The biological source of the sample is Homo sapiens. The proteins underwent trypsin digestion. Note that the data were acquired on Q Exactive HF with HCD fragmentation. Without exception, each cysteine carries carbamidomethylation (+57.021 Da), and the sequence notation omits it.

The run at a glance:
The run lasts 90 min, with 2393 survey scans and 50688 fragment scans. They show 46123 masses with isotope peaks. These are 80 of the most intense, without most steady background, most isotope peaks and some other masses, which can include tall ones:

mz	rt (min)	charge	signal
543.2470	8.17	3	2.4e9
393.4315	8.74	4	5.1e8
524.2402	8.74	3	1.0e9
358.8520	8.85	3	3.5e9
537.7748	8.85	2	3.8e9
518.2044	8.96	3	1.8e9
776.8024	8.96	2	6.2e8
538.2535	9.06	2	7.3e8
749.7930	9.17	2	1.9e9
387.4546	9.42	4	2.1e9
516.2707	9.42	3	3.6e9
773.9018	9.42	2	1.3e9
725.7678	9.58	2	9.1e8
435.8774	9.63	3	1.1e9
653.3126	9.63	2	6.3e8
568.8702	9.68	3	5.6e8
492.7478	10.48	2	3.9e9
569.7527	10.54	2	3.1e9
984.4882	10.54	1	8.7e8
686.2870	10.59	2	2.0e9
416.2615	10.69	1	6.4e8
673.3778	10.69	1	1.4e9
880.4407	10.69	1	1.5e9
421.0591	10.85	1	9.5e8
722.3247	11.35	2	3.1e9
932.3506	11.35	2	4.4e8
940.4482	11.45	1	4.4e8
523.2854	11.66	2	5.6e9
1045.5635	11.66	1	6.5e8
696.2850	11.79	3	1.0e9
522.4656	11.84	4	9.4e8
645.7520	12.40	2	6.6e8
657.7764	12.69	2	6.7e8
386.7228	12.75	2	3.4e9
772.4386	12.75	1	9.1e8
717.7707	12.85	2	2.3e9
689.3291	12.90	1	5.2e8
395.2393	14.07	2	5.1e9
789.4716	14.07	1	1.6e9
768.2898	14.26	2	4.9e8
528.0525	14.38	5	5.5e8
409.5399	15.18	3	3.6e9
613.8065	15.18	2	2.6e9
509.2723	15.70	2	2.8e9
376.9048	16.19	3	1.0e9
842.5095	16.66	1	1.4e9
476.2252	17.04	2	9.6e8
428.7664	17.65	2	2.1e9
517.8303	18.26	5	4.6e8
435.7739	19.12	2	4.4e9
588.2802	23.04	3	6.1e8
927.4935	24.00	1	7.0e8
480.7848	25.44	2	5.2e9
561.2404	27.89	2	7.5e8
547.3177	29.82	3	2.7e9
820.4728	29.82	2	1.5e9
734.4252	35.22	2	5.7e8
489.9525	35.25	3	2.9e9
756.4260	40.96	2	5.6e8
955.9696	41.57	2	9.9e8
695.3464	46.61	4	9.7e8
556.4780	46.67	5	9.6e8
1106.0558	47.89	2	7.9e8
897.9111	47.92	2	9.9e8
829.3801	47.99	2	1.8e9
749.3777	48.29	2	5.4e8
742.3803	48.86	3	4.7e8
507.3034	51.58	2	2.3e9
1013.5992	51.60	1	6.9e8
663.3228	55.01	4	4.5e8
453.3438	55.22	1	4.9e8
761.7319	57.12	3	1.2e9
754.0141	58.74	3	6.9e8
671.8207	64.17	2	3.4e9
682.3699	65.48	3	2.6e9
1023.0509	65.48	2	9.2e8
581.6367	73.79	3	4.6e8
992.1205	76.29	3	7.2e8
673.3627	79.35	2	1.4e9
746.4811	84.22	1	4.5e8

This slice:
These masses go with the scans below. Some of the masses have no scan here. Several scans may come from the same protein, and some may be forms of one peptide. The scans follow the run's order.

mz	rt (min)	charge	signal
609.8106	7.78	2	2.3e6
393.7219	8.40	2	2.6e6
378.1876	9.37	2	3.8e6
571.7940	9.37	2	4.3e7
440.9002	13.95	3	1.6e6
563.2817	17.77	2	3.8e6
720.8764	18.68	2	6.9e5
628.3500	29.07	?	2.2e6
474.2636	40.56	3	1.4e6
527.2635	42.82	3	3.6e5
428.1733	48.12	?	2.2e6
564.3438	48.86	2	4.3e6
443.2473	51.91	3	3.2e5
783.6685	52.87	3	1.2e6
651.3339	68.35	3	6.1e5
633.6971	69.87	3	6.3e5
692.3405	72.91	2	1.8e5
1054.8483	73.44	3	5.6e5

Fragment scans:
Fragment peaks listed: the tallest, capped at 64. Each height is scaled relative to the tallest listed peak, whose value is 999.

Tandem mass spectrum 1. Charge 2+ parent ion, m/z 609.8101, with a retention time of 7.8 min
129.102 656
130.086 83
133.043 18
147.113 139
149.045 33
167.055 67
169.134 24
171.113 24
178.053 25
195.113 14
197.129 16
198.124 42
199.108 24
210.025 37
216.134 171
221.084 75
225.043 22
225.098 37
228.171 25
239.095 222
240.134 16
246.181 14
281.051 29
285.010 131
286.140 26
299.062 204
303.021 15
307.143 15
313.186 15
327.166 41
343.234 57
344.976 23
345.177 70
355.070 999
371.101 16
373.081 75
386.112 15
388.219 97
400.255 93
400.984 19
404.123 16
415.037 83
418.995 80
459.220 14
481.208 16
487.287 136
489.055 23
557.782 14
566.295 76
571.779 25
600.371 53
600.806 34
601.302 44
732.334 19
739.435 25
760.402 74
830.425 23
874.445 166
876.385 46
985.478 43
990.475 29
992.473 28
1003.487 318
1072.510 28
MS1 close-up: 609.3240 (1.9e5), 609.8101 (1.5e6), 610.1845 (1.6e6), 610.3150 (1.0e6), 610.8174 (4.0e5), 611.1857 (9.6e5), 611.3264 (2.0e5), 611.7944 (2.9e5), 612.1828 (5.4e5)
Suggested sequence: SKENCISGPVK - 99%
Source protein: Aurora kinase A (AURKA, O14965)
Ion assignments:
129.102 y1-H2O
130.086 y1-NH3
133.043 imm C(cam)
147.113 y1
198.124 b2-H2O
199.108 b2-NH3
216.134 b2
228.171 y2-H2O
246.181 y2
327.166 b3-H2O
343.234 y3
345.177 b3
386.112 internal-ENC-H2O
400.255 y4
404.123 internal-ENC
459.220 b4
487.287 y5
557.782 y10-NH3++
566.295 y10++
600.371 y6
600.806 prec-H2O++
601.302 prec-NH3++
732.334 b6
760.402 y7
874.445 y8
876.385 b8
985.478 y9-H2O
1003.487 y9
1072.510 b10

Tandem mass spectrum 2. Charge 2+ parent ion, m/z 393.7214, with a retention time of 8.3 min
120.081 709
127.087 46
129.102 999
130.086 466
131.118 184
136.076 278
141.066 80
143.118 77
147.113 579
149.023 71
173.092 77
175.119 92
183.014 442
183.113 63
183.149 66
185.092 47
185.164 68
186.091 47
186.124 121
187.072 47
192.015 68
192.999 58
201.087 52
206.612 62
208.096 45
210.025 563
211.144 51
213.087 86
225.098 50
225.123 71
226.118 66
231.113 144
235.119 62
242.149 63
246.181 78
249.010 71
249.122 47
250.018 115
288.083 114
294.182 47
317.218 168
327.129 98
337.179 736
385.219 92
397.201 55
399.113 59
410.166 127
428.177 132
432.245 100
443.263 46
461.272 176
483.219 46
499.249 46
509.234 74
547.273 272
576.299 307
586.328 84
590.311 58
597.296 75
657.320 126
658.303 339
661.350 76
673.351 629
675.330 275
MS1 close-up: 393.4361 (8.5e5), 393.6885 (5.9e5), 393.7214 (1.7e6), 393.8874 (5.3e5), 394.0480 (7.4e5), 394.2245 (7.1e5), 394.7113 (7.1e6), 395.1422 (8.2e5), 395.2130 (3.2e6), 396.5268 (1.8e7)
Suggested sequence: LPDNTVK - 99%
Source protein: Ladinin-1 (LAD1, O00515)
Ion assignments:
129.102 y1-H2O
130.086 y1-NH3
147.113 y1
183.149 a2
211.144 b2
246.181 y2
327.129 internal-PDN
337.179 y6++
428.177 internal-PDNT
443.263 y4-H2O
461.272 y4
576.299 y5
673.351 y6

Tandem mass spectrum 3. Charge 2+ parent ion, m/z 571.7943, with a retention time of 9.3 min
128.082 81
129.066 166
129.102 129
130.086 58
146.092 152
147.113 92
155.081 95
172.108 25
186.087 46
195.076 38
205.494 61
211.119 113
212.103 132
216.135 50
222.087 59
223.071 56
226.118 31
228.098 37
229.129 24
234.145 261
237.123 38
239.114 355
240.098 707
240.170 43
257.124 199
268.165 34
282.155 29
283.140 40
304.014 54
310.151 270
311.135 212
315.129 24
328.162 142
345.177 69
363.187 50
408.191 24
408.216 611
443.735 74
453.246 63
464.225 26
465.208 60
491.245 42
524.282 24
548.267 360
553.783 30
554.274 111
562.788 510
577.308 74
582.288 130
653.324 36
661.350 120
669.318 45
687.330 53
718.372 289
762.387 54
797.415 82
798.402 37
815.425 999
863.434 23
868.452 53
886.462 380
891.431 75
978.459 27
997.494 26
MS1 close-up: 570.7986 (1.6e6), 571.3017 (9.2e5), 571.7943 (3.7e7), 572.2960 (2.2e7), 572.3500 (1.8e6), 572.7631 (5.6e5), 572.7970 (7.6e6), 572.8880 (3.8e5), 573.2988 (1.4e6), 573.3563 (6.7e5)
Suggested sequence: QQAPGLGQESK - 99%
Source protein: Transducin-like enhancer protein 6 (TLE6, Q9H808)
Ion assignments:
129.102 y1-H2O
130.086 y1-NH3
147.113 y1
155.081 internal-PG
186.087 internal-GQ
216.135 y2-H2O
226.118 internal-APG
229.129 a2
234.145 y2
239.114 b2-H2O
240.098 b2-NH3
257.124 b2
268.165 internal-PGL
310.151 b3-H2O
311.135 b3-NH3
315.129 internal-GQE
328.162 b3
345.177 y3-H2O
363.187 y3
408.191 b4-NH3
408.216 y8++
443.735 y9++
453.246 internal-PGLGQ
464.225 b5-H2O
465.208 b5-NH3
491.245 y4
548.267 y5
562.788 prec-H2O++
577.308 b6-H2O
582.288 internal-PGLGQE
661.350 y6
718.372 y7
762.387 b8-H2O
797.415 y8-H2O
798.402 y8-NH3
815.425 y8
868.452 y9-H2O
886.462 y9
891.431 b9-H2O
978.459 b10-H2O
997.494 y10-NH3

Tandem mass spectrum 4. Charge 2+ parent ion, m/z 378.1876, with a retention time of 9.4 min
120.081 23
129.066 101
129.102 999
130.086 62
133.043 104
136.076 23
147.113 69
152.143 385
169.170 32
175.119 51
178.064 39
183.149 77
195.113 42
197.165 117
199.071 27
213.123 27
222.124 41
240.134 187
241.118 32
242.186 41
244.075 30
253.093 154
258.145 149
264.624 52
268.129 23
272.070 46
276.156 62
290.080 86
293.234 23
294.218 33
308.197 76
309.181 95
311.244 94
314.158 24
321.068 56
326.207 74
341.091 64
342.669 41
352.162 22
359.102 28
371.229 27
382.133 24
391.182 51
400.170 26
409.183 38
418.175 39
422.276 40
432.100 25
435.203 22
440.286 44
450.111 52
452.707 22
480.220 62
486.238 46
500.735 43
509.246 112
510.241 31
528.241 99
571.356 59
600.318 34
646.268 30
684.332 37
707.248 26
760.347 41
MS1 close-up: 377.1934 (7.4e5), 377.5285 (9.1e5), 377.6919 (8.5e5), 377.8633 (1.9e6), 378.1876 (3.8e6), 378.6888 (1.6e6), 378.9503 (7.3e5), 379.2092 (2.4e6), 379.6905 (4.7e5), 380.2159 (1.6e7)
Suggested sequence: AGVHDEK - 99%
Source protein: Transducin-like enhancer protein 6 (TLE6, Q9H808)
Ion assignments:
129.066 b2
129.102 y1-H2O
130.086 y1-NH3
147.113 y1
258.145 y2-H2O
264.624 y4++
276.156 y2
314.158 y5++
342.669 y6++
391.182 y3
480.220 b5
528.241 y4
684.332 y6

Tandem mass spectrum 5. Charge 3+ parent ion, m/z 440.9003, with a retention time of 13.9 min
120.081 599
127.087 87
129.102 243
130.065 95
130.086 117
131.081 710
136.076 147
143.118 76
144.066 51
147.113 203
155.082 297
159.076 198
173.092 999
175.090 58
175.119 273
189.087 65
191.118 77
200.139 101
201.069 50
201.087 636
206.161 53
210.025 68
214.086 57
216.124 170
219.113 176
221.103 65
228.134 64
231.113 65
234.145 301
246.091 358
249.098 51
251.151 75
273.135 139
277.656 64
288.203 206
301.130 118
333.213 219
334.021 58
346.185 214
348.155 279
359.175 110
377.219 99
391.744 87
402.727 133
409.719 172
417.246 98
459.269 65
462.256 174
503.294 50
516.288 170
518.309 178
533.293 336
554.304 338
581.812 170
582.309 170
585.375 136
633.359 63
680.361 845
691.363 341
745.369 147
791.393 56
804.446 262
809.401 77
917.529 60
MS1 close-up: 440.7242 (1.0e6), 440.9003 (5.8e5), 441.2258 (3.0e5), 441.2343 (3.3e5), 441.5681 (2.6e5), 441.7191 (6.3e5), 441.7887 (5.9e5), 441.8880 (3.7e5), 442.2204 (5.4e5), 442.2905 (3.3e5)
Suggested sequence: SAMNILHHELR - 99%
Source protein: NACHT, LRR and PYD domains-containing protein 14 (NLRP14, Q86W24)
Ion assignments:
131.081 a2
159.076 b2
175.119 y1
277.656 y4++
288.203 y2
346.185 y5++
359.175 internal-MNI
402.727 y6++
417.246 y3
459.269 y7++
516.288 y8++
554.304 y4
581.812 y9++
582.309 y9++ 13C
691.363 y5
804.446 y6
917.529 y7

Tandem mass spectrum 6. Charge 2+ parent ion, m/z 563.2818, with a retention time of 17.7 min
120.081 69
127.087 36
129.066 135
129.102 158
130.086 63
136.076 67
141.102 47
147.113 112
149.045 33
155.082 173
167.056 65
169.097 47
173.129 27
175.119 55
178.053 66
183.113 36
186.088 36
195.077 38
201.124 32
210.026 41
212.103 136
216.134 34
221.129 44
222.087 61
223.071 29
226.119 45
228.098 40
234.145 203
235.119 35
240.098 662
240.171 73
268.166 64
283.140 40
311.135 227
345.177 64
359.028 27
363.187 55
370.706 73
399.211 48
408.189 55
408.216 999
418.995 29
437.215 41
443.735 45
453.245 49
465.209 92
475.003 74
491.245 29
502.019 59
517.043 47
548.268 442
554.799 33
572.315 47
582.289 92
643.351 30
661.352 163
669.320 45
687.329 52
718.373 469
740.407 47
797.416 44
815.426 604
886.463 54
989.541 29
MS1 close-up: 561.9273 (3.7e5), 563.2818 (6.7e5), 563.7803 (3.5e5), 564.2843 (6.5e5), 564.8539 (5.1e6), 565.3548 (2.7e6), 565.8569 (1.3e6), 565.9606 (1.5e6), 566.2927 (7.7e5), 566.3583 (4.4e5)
Against scan 3, this peptide measures about 17.03 Da lighter. Recurring here: scan 3's y4, y5, y6, y7, y8, y8++, y9 and y9++. Shifted by that mass: scan 3's b2 to 240.098, b3 to 311.135.
Suggested sequence: (pyro)-QQAPGLGQESK - 99%
Source protein: Transducin-like enhancer protein 6 (TLE6, Q9H808)
Ion assignments:
127.087 internal-PG-CO
129.102 y1-H2O
130.086 y1-NH3
141.102 internal-AP-CO
147.113 y1
155.082 internal-PG
169.097 internal-AP
186.088 internal-GQ
212.103 a2
216.134 y2-H2O
222.087 b2-H2O
223.071 b2-NH3
226.119 internal-APG
234.145 y2
240.098 b2
268.166 internal-PGL
283.140 a3
311.135 b3
345.177 y3-H2O
363.187 y3
399.211 y8-H2O++
408.189 b4
408.216 y8++
437.215 a5
443.735 y9++
453.245 internal-PGLGQ
465.209 b5
491.245 y4
548.268 y5
582.289 internal-PGLGQE
661.352 y6
718.373 y7
797.416 y8-H2O
815.426 y8
886.463 y9

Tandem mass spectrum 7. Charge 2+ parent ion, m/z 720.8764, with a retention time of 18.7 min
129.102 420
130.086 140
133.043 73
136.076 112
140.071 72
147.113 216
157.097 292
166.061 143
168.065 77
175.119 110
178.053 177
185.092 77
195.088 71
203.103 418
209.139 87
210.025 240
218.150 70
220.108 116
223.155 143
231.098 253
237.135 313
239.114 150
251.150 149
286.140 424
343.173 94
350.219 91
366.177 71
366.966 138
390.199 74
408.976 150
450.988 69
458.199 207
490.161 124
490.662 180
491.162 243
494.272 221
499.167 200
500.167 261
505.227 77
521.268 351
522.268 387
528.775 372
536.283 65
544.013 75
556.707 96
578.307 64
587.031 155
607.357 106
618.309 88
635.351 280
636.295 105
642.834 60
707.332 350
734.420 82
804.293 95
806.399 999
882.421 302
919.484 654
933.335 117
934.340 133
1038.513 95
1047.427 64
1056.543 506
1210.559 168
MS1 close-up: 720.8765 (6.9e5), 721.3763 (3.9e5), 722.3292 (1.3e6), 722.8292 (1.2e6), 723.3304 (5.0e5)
Suggested sequence: GVEVHIVADATSSR - 99%
Source protein: Isochorismatase domain-containing protein 1 (ISOC1, Q96CN7)
Ion assignments:
129.102 a2
157.097 b2
175.119 y1
209.139 internal-VH-CO
223.155 internal-HI-CO
237.135 internal-VH
251.150 internal-HI
286.140 b3
350.219 internal-VHI
366.177 internal-EVH
494.272 a5
521.268 y5
522.268 b5
528.775 y10++
578.307 y11++
607.357 a6
635.351 b6
636.295 y6
642.834 y12++
707.332 y7
734.420 b7
806.399 y8
919.484 y9
1056.543 y10

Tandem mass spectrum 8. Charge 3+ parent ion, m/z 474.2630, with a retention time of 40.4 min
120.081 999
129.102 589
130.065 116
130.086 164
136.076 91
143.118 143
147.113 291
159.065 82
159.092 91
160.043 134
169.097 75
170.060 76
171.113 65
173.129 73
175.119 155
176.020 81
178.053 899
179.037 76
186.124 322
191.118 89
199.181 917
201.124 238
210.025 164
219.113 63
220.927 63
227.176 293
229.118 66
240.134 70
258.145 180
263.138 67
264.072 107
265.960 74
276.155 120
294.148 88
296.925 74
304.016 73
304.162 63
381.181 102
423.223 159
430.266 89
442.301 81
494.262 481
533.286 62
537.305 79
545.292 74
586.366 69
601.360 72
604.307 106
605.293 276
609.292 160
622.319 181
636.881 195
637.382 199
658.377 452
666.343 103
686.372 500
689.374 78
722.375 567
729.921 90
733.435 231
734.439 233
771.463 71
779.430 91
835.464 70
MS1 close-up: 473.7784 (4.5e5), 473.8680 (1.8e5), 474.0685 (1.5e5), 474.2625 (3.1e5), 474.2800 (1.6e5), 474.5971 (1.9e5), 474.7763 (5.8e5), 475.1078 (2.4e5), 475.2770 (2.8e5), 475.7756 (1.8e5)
Suggested sequence: KISLEDIQAFEK - 99%
Source protein: DnaJ homolog subfamily C member 9 (DNAJC9, Q8WXX5)
Ion assignments:
120.081 imm F
129.102 y1-H2O
130.086 y1-NH3
147.113 y1
258.145 y2-H2O
276.155 y2
423.223 y3
442.301 b4
494.262 y4
604.307 y5-H2O
605.293 y5-NH3
622.319 y5
658.377 a6
686.372 b6

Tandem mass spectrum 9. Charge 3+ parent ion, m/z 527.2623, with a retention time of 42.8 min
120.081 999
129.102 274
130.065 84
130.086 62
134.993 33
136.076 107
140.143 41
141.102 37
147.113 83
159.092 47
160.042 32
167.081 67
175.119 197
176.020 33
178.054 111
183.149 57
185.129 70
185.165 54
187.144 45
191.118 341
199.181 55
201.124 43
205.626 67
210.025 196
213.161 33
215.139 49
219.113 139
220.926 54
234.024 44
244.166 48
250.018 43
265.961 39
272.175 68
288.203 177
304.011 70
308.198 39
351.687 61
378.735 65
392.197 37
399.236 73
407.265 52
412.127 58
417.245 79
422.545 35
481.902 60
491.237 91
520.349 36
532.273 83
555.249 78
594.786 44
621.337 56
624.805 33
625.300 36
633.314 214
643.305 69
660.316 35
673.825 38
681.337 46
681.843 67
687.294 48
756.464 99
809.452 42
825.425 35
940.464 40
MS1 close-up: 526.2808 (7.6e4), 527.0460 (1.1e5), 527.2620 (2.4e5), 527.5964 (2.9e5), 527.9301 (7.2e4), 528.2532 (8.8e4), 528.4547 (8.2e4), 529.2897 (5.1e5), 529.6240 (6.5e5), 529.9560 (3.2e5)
Suggested sequence: FAPPLVIKEDELR and an iron(III) ion in place of three protons (+52.911 Da), position not fixed by the fragments - 40%
Source protein: Ornithine aminotransferase, mitochondrial (OAT, P04181), if the peptide is right
Ion assignments:
120.081 imm F
175.119 y1
191.118 a2
219.113 b2
288.203 y2
308.198 internal-PPL
399.236 y3-H2O
407.265 internal-PPLV
417.245 y3
520.349 internal-PPLVI
532.273 y4
681.337 y11++
681.843 y11++ 13C

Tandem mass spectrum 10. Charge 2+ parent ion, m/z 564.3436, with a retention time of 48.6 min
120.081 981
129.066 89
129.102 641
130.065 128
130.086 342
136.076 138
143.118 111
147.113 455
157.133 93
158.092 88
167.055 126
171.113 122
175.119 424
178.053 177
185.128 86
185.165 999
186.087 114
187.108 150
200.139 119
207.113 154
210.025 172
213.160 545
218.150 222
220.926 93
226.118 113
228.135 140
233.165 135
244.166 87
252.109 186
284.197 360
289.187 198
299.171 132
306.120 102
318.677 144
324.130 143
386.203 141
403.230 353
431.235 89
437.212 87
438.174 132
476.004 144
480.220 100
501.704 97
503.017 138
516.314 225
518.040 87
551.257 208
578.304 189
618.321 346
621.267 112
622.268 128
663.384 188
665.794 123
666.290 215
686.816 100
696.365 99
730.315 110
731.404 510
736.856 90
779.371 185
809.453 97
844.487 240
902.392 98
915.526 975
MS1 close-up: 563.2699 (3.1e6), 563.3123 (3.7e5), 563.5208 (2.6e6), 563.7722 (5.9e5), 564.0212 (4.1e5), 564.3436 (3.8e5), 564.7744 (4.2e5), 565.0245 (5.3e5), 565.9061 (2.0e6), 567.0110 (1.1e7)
Suggested sequence: LVALLNTLDR - 99%
Source protein: Serine/threonine-protein phosphatase 2A activator (PTPA, Q15257)
Ion assignments:
158.092 y1-NH3
175.119 y1
185.165 a2
213.160 b2
284.197 b3
386.203 y3-NH3
403.230 y3
618.321 y5
731.404 y6
844.487 y7
915.526 y8

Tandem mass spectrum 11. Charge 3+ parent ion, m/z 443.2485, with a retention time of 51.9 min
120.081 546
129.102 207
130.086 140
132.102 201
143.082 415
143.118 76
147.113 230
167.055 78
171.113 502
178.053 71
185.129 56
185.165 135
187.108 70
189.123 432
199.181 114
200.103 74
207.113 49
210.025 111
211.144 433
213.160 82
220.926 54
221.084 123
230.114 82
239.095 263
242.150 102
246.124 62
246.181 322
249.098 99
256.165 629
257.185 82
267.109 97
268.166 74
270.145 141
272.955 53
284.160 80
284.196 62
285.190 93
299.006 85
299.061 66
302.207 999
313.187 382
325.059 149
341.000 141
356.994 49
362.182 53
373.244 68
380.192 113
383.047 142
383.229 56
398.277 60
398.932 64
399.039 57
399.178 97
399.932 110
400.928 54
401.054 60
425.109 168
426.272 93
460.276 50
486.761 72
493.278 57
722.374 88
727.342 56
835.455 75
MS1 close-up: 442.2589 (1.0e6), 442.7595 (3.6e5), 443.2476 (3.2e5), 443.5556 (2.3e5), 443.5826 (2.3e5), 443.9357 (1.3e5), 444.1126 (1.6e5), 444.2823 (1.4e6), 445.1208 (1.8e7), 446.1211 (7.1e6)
Suggested sequence: LLEHLFDVDVK - 99%
Source protein: NACHT, LRR and PYD domains-containing protein 14 (NLRP14, Q86W24)
Ion assignments:
120.081 imm F
129.102 y1-H2O
130.086 y1-NH3
147.113 y1
199.181 a2
246.181 y2
460.276 y4
486.761 y8++
493.278 b4
722.374 y6
835.455 y7

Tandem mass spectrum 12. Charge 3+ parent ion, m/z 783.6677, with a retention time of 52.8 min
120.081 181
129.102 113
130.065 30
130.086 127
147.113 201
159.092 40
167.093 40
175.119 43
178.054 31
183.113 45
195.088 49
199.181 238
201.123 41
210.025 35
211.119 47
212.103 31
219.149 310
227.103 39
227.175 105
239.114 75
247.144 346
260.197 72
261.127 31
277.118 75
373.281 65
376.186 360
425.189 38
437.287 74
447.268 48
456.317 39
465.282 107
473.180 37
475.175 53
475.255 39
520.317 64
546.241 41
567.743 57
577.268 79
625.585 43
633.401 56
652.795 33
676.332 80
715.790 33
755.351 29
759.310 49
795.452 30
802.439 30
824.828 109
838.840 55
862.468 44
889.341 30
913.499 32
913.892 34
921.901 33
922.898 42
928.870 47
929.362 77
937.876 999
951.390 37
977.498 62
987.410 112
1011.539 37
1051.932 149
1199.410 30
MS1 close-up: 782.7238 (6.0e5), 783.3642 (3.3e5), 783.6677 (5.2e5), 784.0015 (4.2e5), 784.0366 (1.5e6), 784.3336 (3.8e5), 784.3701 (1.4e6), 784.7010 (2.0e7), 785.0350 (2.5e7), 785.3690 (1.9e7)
Suggested sequence: VFEVPEMSPVTCCDVSSNNR + a sodium ion in place of a proton (+21.982 Da) (site open) - 90%
Source protein: Transducin-like enhancer protein 6 (TLE6, Q9H808)
Ion assignments:
120.081 imm F
175.119 y1
183.113 internal-VT-H2O
201.123 internal-VT
219.149 a2
227.103 internal-PE
247.144 b2
277.118 internal-FE
376.186 b3
475.255 b4
577.268 y5
676.332 y6
715.790 y12++
759.310 y13++
824.828 y14++
889.341 y15++
928.870 y16-H2O++
929.362 y16-NH3++
937.876 y16++
987.410 y17++
1051.932 y18++

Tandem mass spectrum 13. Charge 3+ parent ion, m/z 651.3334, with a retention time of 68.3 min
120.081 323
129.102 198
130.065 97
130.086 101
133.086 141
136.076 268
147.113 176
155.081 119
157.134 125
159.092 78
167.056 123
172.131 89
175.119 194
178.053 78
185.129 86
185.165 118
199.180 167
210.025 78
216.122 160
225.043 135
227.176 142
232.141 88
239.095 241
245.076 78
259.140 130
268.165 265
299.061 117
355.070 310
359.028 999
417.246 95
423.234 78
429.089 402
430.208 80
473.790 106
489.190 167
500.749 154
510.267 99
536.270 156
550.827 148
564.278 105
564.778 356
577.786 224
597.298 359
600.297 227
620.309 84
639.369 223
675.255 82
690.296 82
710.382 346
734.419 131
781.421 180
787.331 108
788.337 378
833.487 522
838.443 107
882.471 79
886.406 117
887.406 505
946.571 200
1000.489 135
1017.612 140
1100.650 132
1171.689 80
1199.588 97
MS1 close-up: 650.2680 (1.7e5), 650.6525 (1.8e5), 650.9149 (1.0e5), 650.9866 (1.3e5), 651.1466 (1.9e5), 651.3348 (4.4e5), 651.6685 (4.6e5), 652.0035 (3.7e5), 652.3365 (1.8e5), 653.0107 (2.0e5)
Suggested sequence: no confident match

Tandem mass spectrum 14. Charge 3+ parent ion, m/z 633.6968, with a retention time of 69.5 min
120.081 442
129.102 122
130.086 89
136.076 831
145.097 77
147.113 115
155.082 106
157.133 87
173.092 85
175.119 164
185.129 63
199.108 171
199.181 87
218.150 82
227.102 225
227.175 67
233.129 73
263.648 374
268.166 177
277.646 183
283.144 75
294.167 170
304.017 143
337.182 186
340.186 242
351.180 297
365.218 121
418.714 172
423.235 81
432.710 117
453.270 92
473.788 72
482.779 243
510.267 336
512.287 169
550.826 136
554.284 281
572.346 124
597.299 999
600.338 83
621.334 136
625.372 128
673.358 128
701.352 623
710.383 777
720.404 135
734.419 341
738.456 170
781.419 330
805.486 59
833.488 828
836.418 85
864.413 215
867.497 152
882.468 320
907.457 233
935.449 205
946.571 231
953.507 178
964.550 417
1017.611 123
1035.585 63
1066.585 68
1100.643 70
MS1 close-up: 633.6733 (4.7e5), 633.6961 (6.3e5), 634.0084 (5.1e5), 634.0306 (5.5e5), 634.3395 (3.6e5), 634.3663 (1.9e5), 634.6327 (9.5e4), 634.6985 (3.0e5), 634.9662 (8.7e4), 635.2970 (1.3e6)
Suggested sequence: ILAHGELVLATAISSFTR - 99%
Source protein: Transducin-like enhancer protein 6 (TLE6, Q9H808)
Ion assignments:
120.081 imm F
145.097 internal-AT-CO
155.082 internal-AT-H2O
157.133 internal-LA-CO
173.092 internal-AT
175.119 y1
185.129 internal-LA
199.181 a2
227.175 b2
423.235 y3
473.788 b9++
510.267 y4
550.826 b11-H2O++
597.299 y5
621.334 b6
710.383 y6
734.419 b7
781.419 y7
833.488 b8
882.468 y8
946.571 b9
953.507 y9
1017.611 b10
1066.585 y10
1100.643 b11-H2O

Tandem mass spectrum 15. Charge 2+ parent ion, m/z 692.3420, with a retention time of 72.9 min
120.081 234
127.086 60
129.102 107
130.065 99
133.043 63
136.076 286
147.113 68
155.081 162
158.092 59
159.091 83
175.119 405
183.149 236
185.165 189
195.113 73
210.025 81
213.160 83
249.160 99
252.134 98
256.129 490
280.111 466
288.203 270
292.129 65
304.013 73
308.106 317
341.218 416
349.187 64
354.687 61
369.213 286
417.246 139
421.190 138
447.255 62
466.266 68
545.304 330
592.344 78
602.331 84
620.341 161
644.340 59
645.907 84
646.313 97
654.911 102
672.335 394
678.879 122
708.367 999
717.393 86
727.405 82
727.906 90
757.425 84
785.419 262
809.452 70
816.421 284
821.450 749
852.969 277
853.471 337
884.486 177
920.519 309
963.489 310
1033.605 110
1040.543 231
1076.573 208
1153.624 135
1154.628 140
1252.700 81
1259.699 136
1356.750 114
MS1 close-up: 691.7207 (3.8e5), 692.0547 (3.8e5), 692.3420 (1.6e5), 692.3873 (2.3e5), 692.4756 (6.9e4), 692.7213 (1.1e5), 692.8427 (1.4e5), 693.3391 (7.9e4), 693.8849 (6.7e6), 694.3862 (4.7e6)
Suggested sequence: CFLFGLLNEDR - 99%
Source protein: NACHT, LRR and PYD domains-containing protein 14 (NLRP14, Q86W24)
Ion assignments:
120.081 imm F
133.043 a1
158.092 y1-NH3
175.119 y1
280.111 a2
308.106 b2
341.218 internal-LLN
421.190 b3
646.313 y5
816.421 y7
963.489 y8
1076.573 y9
Probably mixed in: TGPLPPGPPPEIVIYQELR (3+), giving b3 256.129, y2 288.203, b4 369.213, y3 417.246, b5 466.266, y4 545.304, b7 620.341, y5 708.367, b8 717.393, y6 821.450, y7 920.519, y8 1033.605, b11 1040.543, b12 1153.624, b13 1252.700, y10 1259.699, y11 1356.750

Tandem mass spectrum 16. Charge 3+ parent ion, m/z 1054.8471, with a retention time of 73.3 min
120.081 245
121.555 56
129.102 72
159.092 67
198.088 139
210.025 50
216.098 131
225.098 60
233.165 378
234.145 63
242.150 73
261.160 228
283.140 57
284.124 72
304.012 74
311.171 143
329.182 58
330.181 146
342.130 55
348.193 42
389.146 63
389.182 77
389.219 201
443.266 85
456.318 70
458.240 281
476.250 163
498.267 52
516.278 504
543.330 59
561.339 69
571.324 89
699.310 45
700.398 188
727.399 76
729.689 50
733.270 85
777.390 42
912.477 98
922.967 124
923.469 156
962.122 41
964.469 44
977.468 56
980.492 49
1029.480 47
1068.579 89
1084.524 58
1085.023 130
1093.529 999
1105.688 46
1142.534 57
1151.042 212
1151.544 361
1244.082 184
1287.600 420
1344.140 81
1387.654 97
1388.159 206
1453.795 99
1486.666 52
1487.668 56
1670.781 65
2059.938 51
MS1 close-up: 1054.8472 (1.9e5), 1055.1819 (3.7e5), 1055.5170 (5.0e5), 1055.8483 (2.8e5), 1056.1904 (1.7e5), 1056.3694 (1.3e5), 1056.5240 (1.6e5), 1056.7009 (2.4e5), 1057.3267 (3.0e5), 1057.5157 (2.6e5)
Suggested sequence: FLQSISWDPEDFEDAWKRPDALPGQSK - 99%
Source protein: Transducin-like enhancer protein 6 (TLE6, Q9H808)
Ion assignments:
120.081 imm F
129.102 y1-H2O
159.092 imm W
198.088 internal-QS-H2O
216.098 internal-QS
233.165 a2
234.145 y2
242.150 internal-LQ
261.160 b2
283.140 internal-PGQ
284.124 internal-PDA
311.171 internal-LQS-H2O
329.182 internal-LQS
342.130 internal-DPE
389.146 internal-SWD
389.219 b3
458.240 b4-H2O
476.250 b4
498.267 y5-H2O
516.278 y5
571.324 b5-H2O
700.398 y7
727.399 y13++
733.270 internal-PEDFED
912.477 y9
922.967 y16++
923.469 y16++ 13C
977.468 b8
1068.579 y10
1084.524 y19-H2O++
1085.023 y19-NH3++
1093.529 y19++
1142.534 y20-NH3++
1151.042 y20++
1151.544 y20++ 13C
1244.082 y21++
1287.600 y22++
1344.140 y23++
1387.654 y24++
1388.159 y24++ 13C
1453.795 y13

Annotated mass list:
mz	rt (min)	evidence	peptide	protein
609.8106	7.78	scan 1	SKENCISGPVK	AURKA
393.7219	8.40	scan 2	LPDNTVK	LAD1
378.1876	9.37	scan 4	AGVHDEK	TLE6
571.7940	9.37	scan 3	QQAPGLGQESK	TLE6
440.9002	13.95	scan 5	SAMNILHHELR	NLRP14
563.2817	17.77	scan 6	(pyro)-QQAPGLGQESK	TLE6
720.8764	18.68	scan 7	GVEVHIVADATSSR	ISOC1
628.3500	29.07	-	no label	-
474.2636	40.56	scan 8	KISLEDIQAFEK	DNAJC9
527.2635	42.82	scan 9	FAPPLVIKEDELR with an iron(III) ion in place of three protons (+52.911 Da) (unlocalised) (only a guess)	OAT, if the peptide is right
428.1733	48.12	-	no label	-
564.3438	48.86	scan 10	LVALLNTLDR	PTPA
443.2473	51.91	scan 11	LLEHLFDVDVK	NLRP14
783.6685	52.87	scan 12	VFEVPEMSPVTCCDVSSNNR with a sodium ion in place of a proton (+21.982 Da) (unlocalised)	TLE6
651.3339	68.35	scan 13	no label	-
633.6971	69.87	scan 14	ILAHGELVLATAISSFTR	TLE6
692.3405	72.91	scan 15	CFLFGLLNEDR	NLRP14
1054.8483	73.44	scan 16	FLQSISWDPEDFEDAWKRPDALPGQSK	TLE6

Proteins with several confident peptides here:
- Scans 3, 4, 6, 12, 14 and 16: 5 peptides of Transducin-like enhancer protein 6 (TLE6, Q9H808). These scans cover residues 168-174, 181-191, 243-269, 282-299 and 536-555 of its 572 residues.
- Scans 5, 11 and 15: 3 peptides of NACHT, LRR and PYD domains-containing protein 14 (NLRP14, Q86W24). These scans cover residues 161-171, 530-540 and 688-698 of its 1093 residues.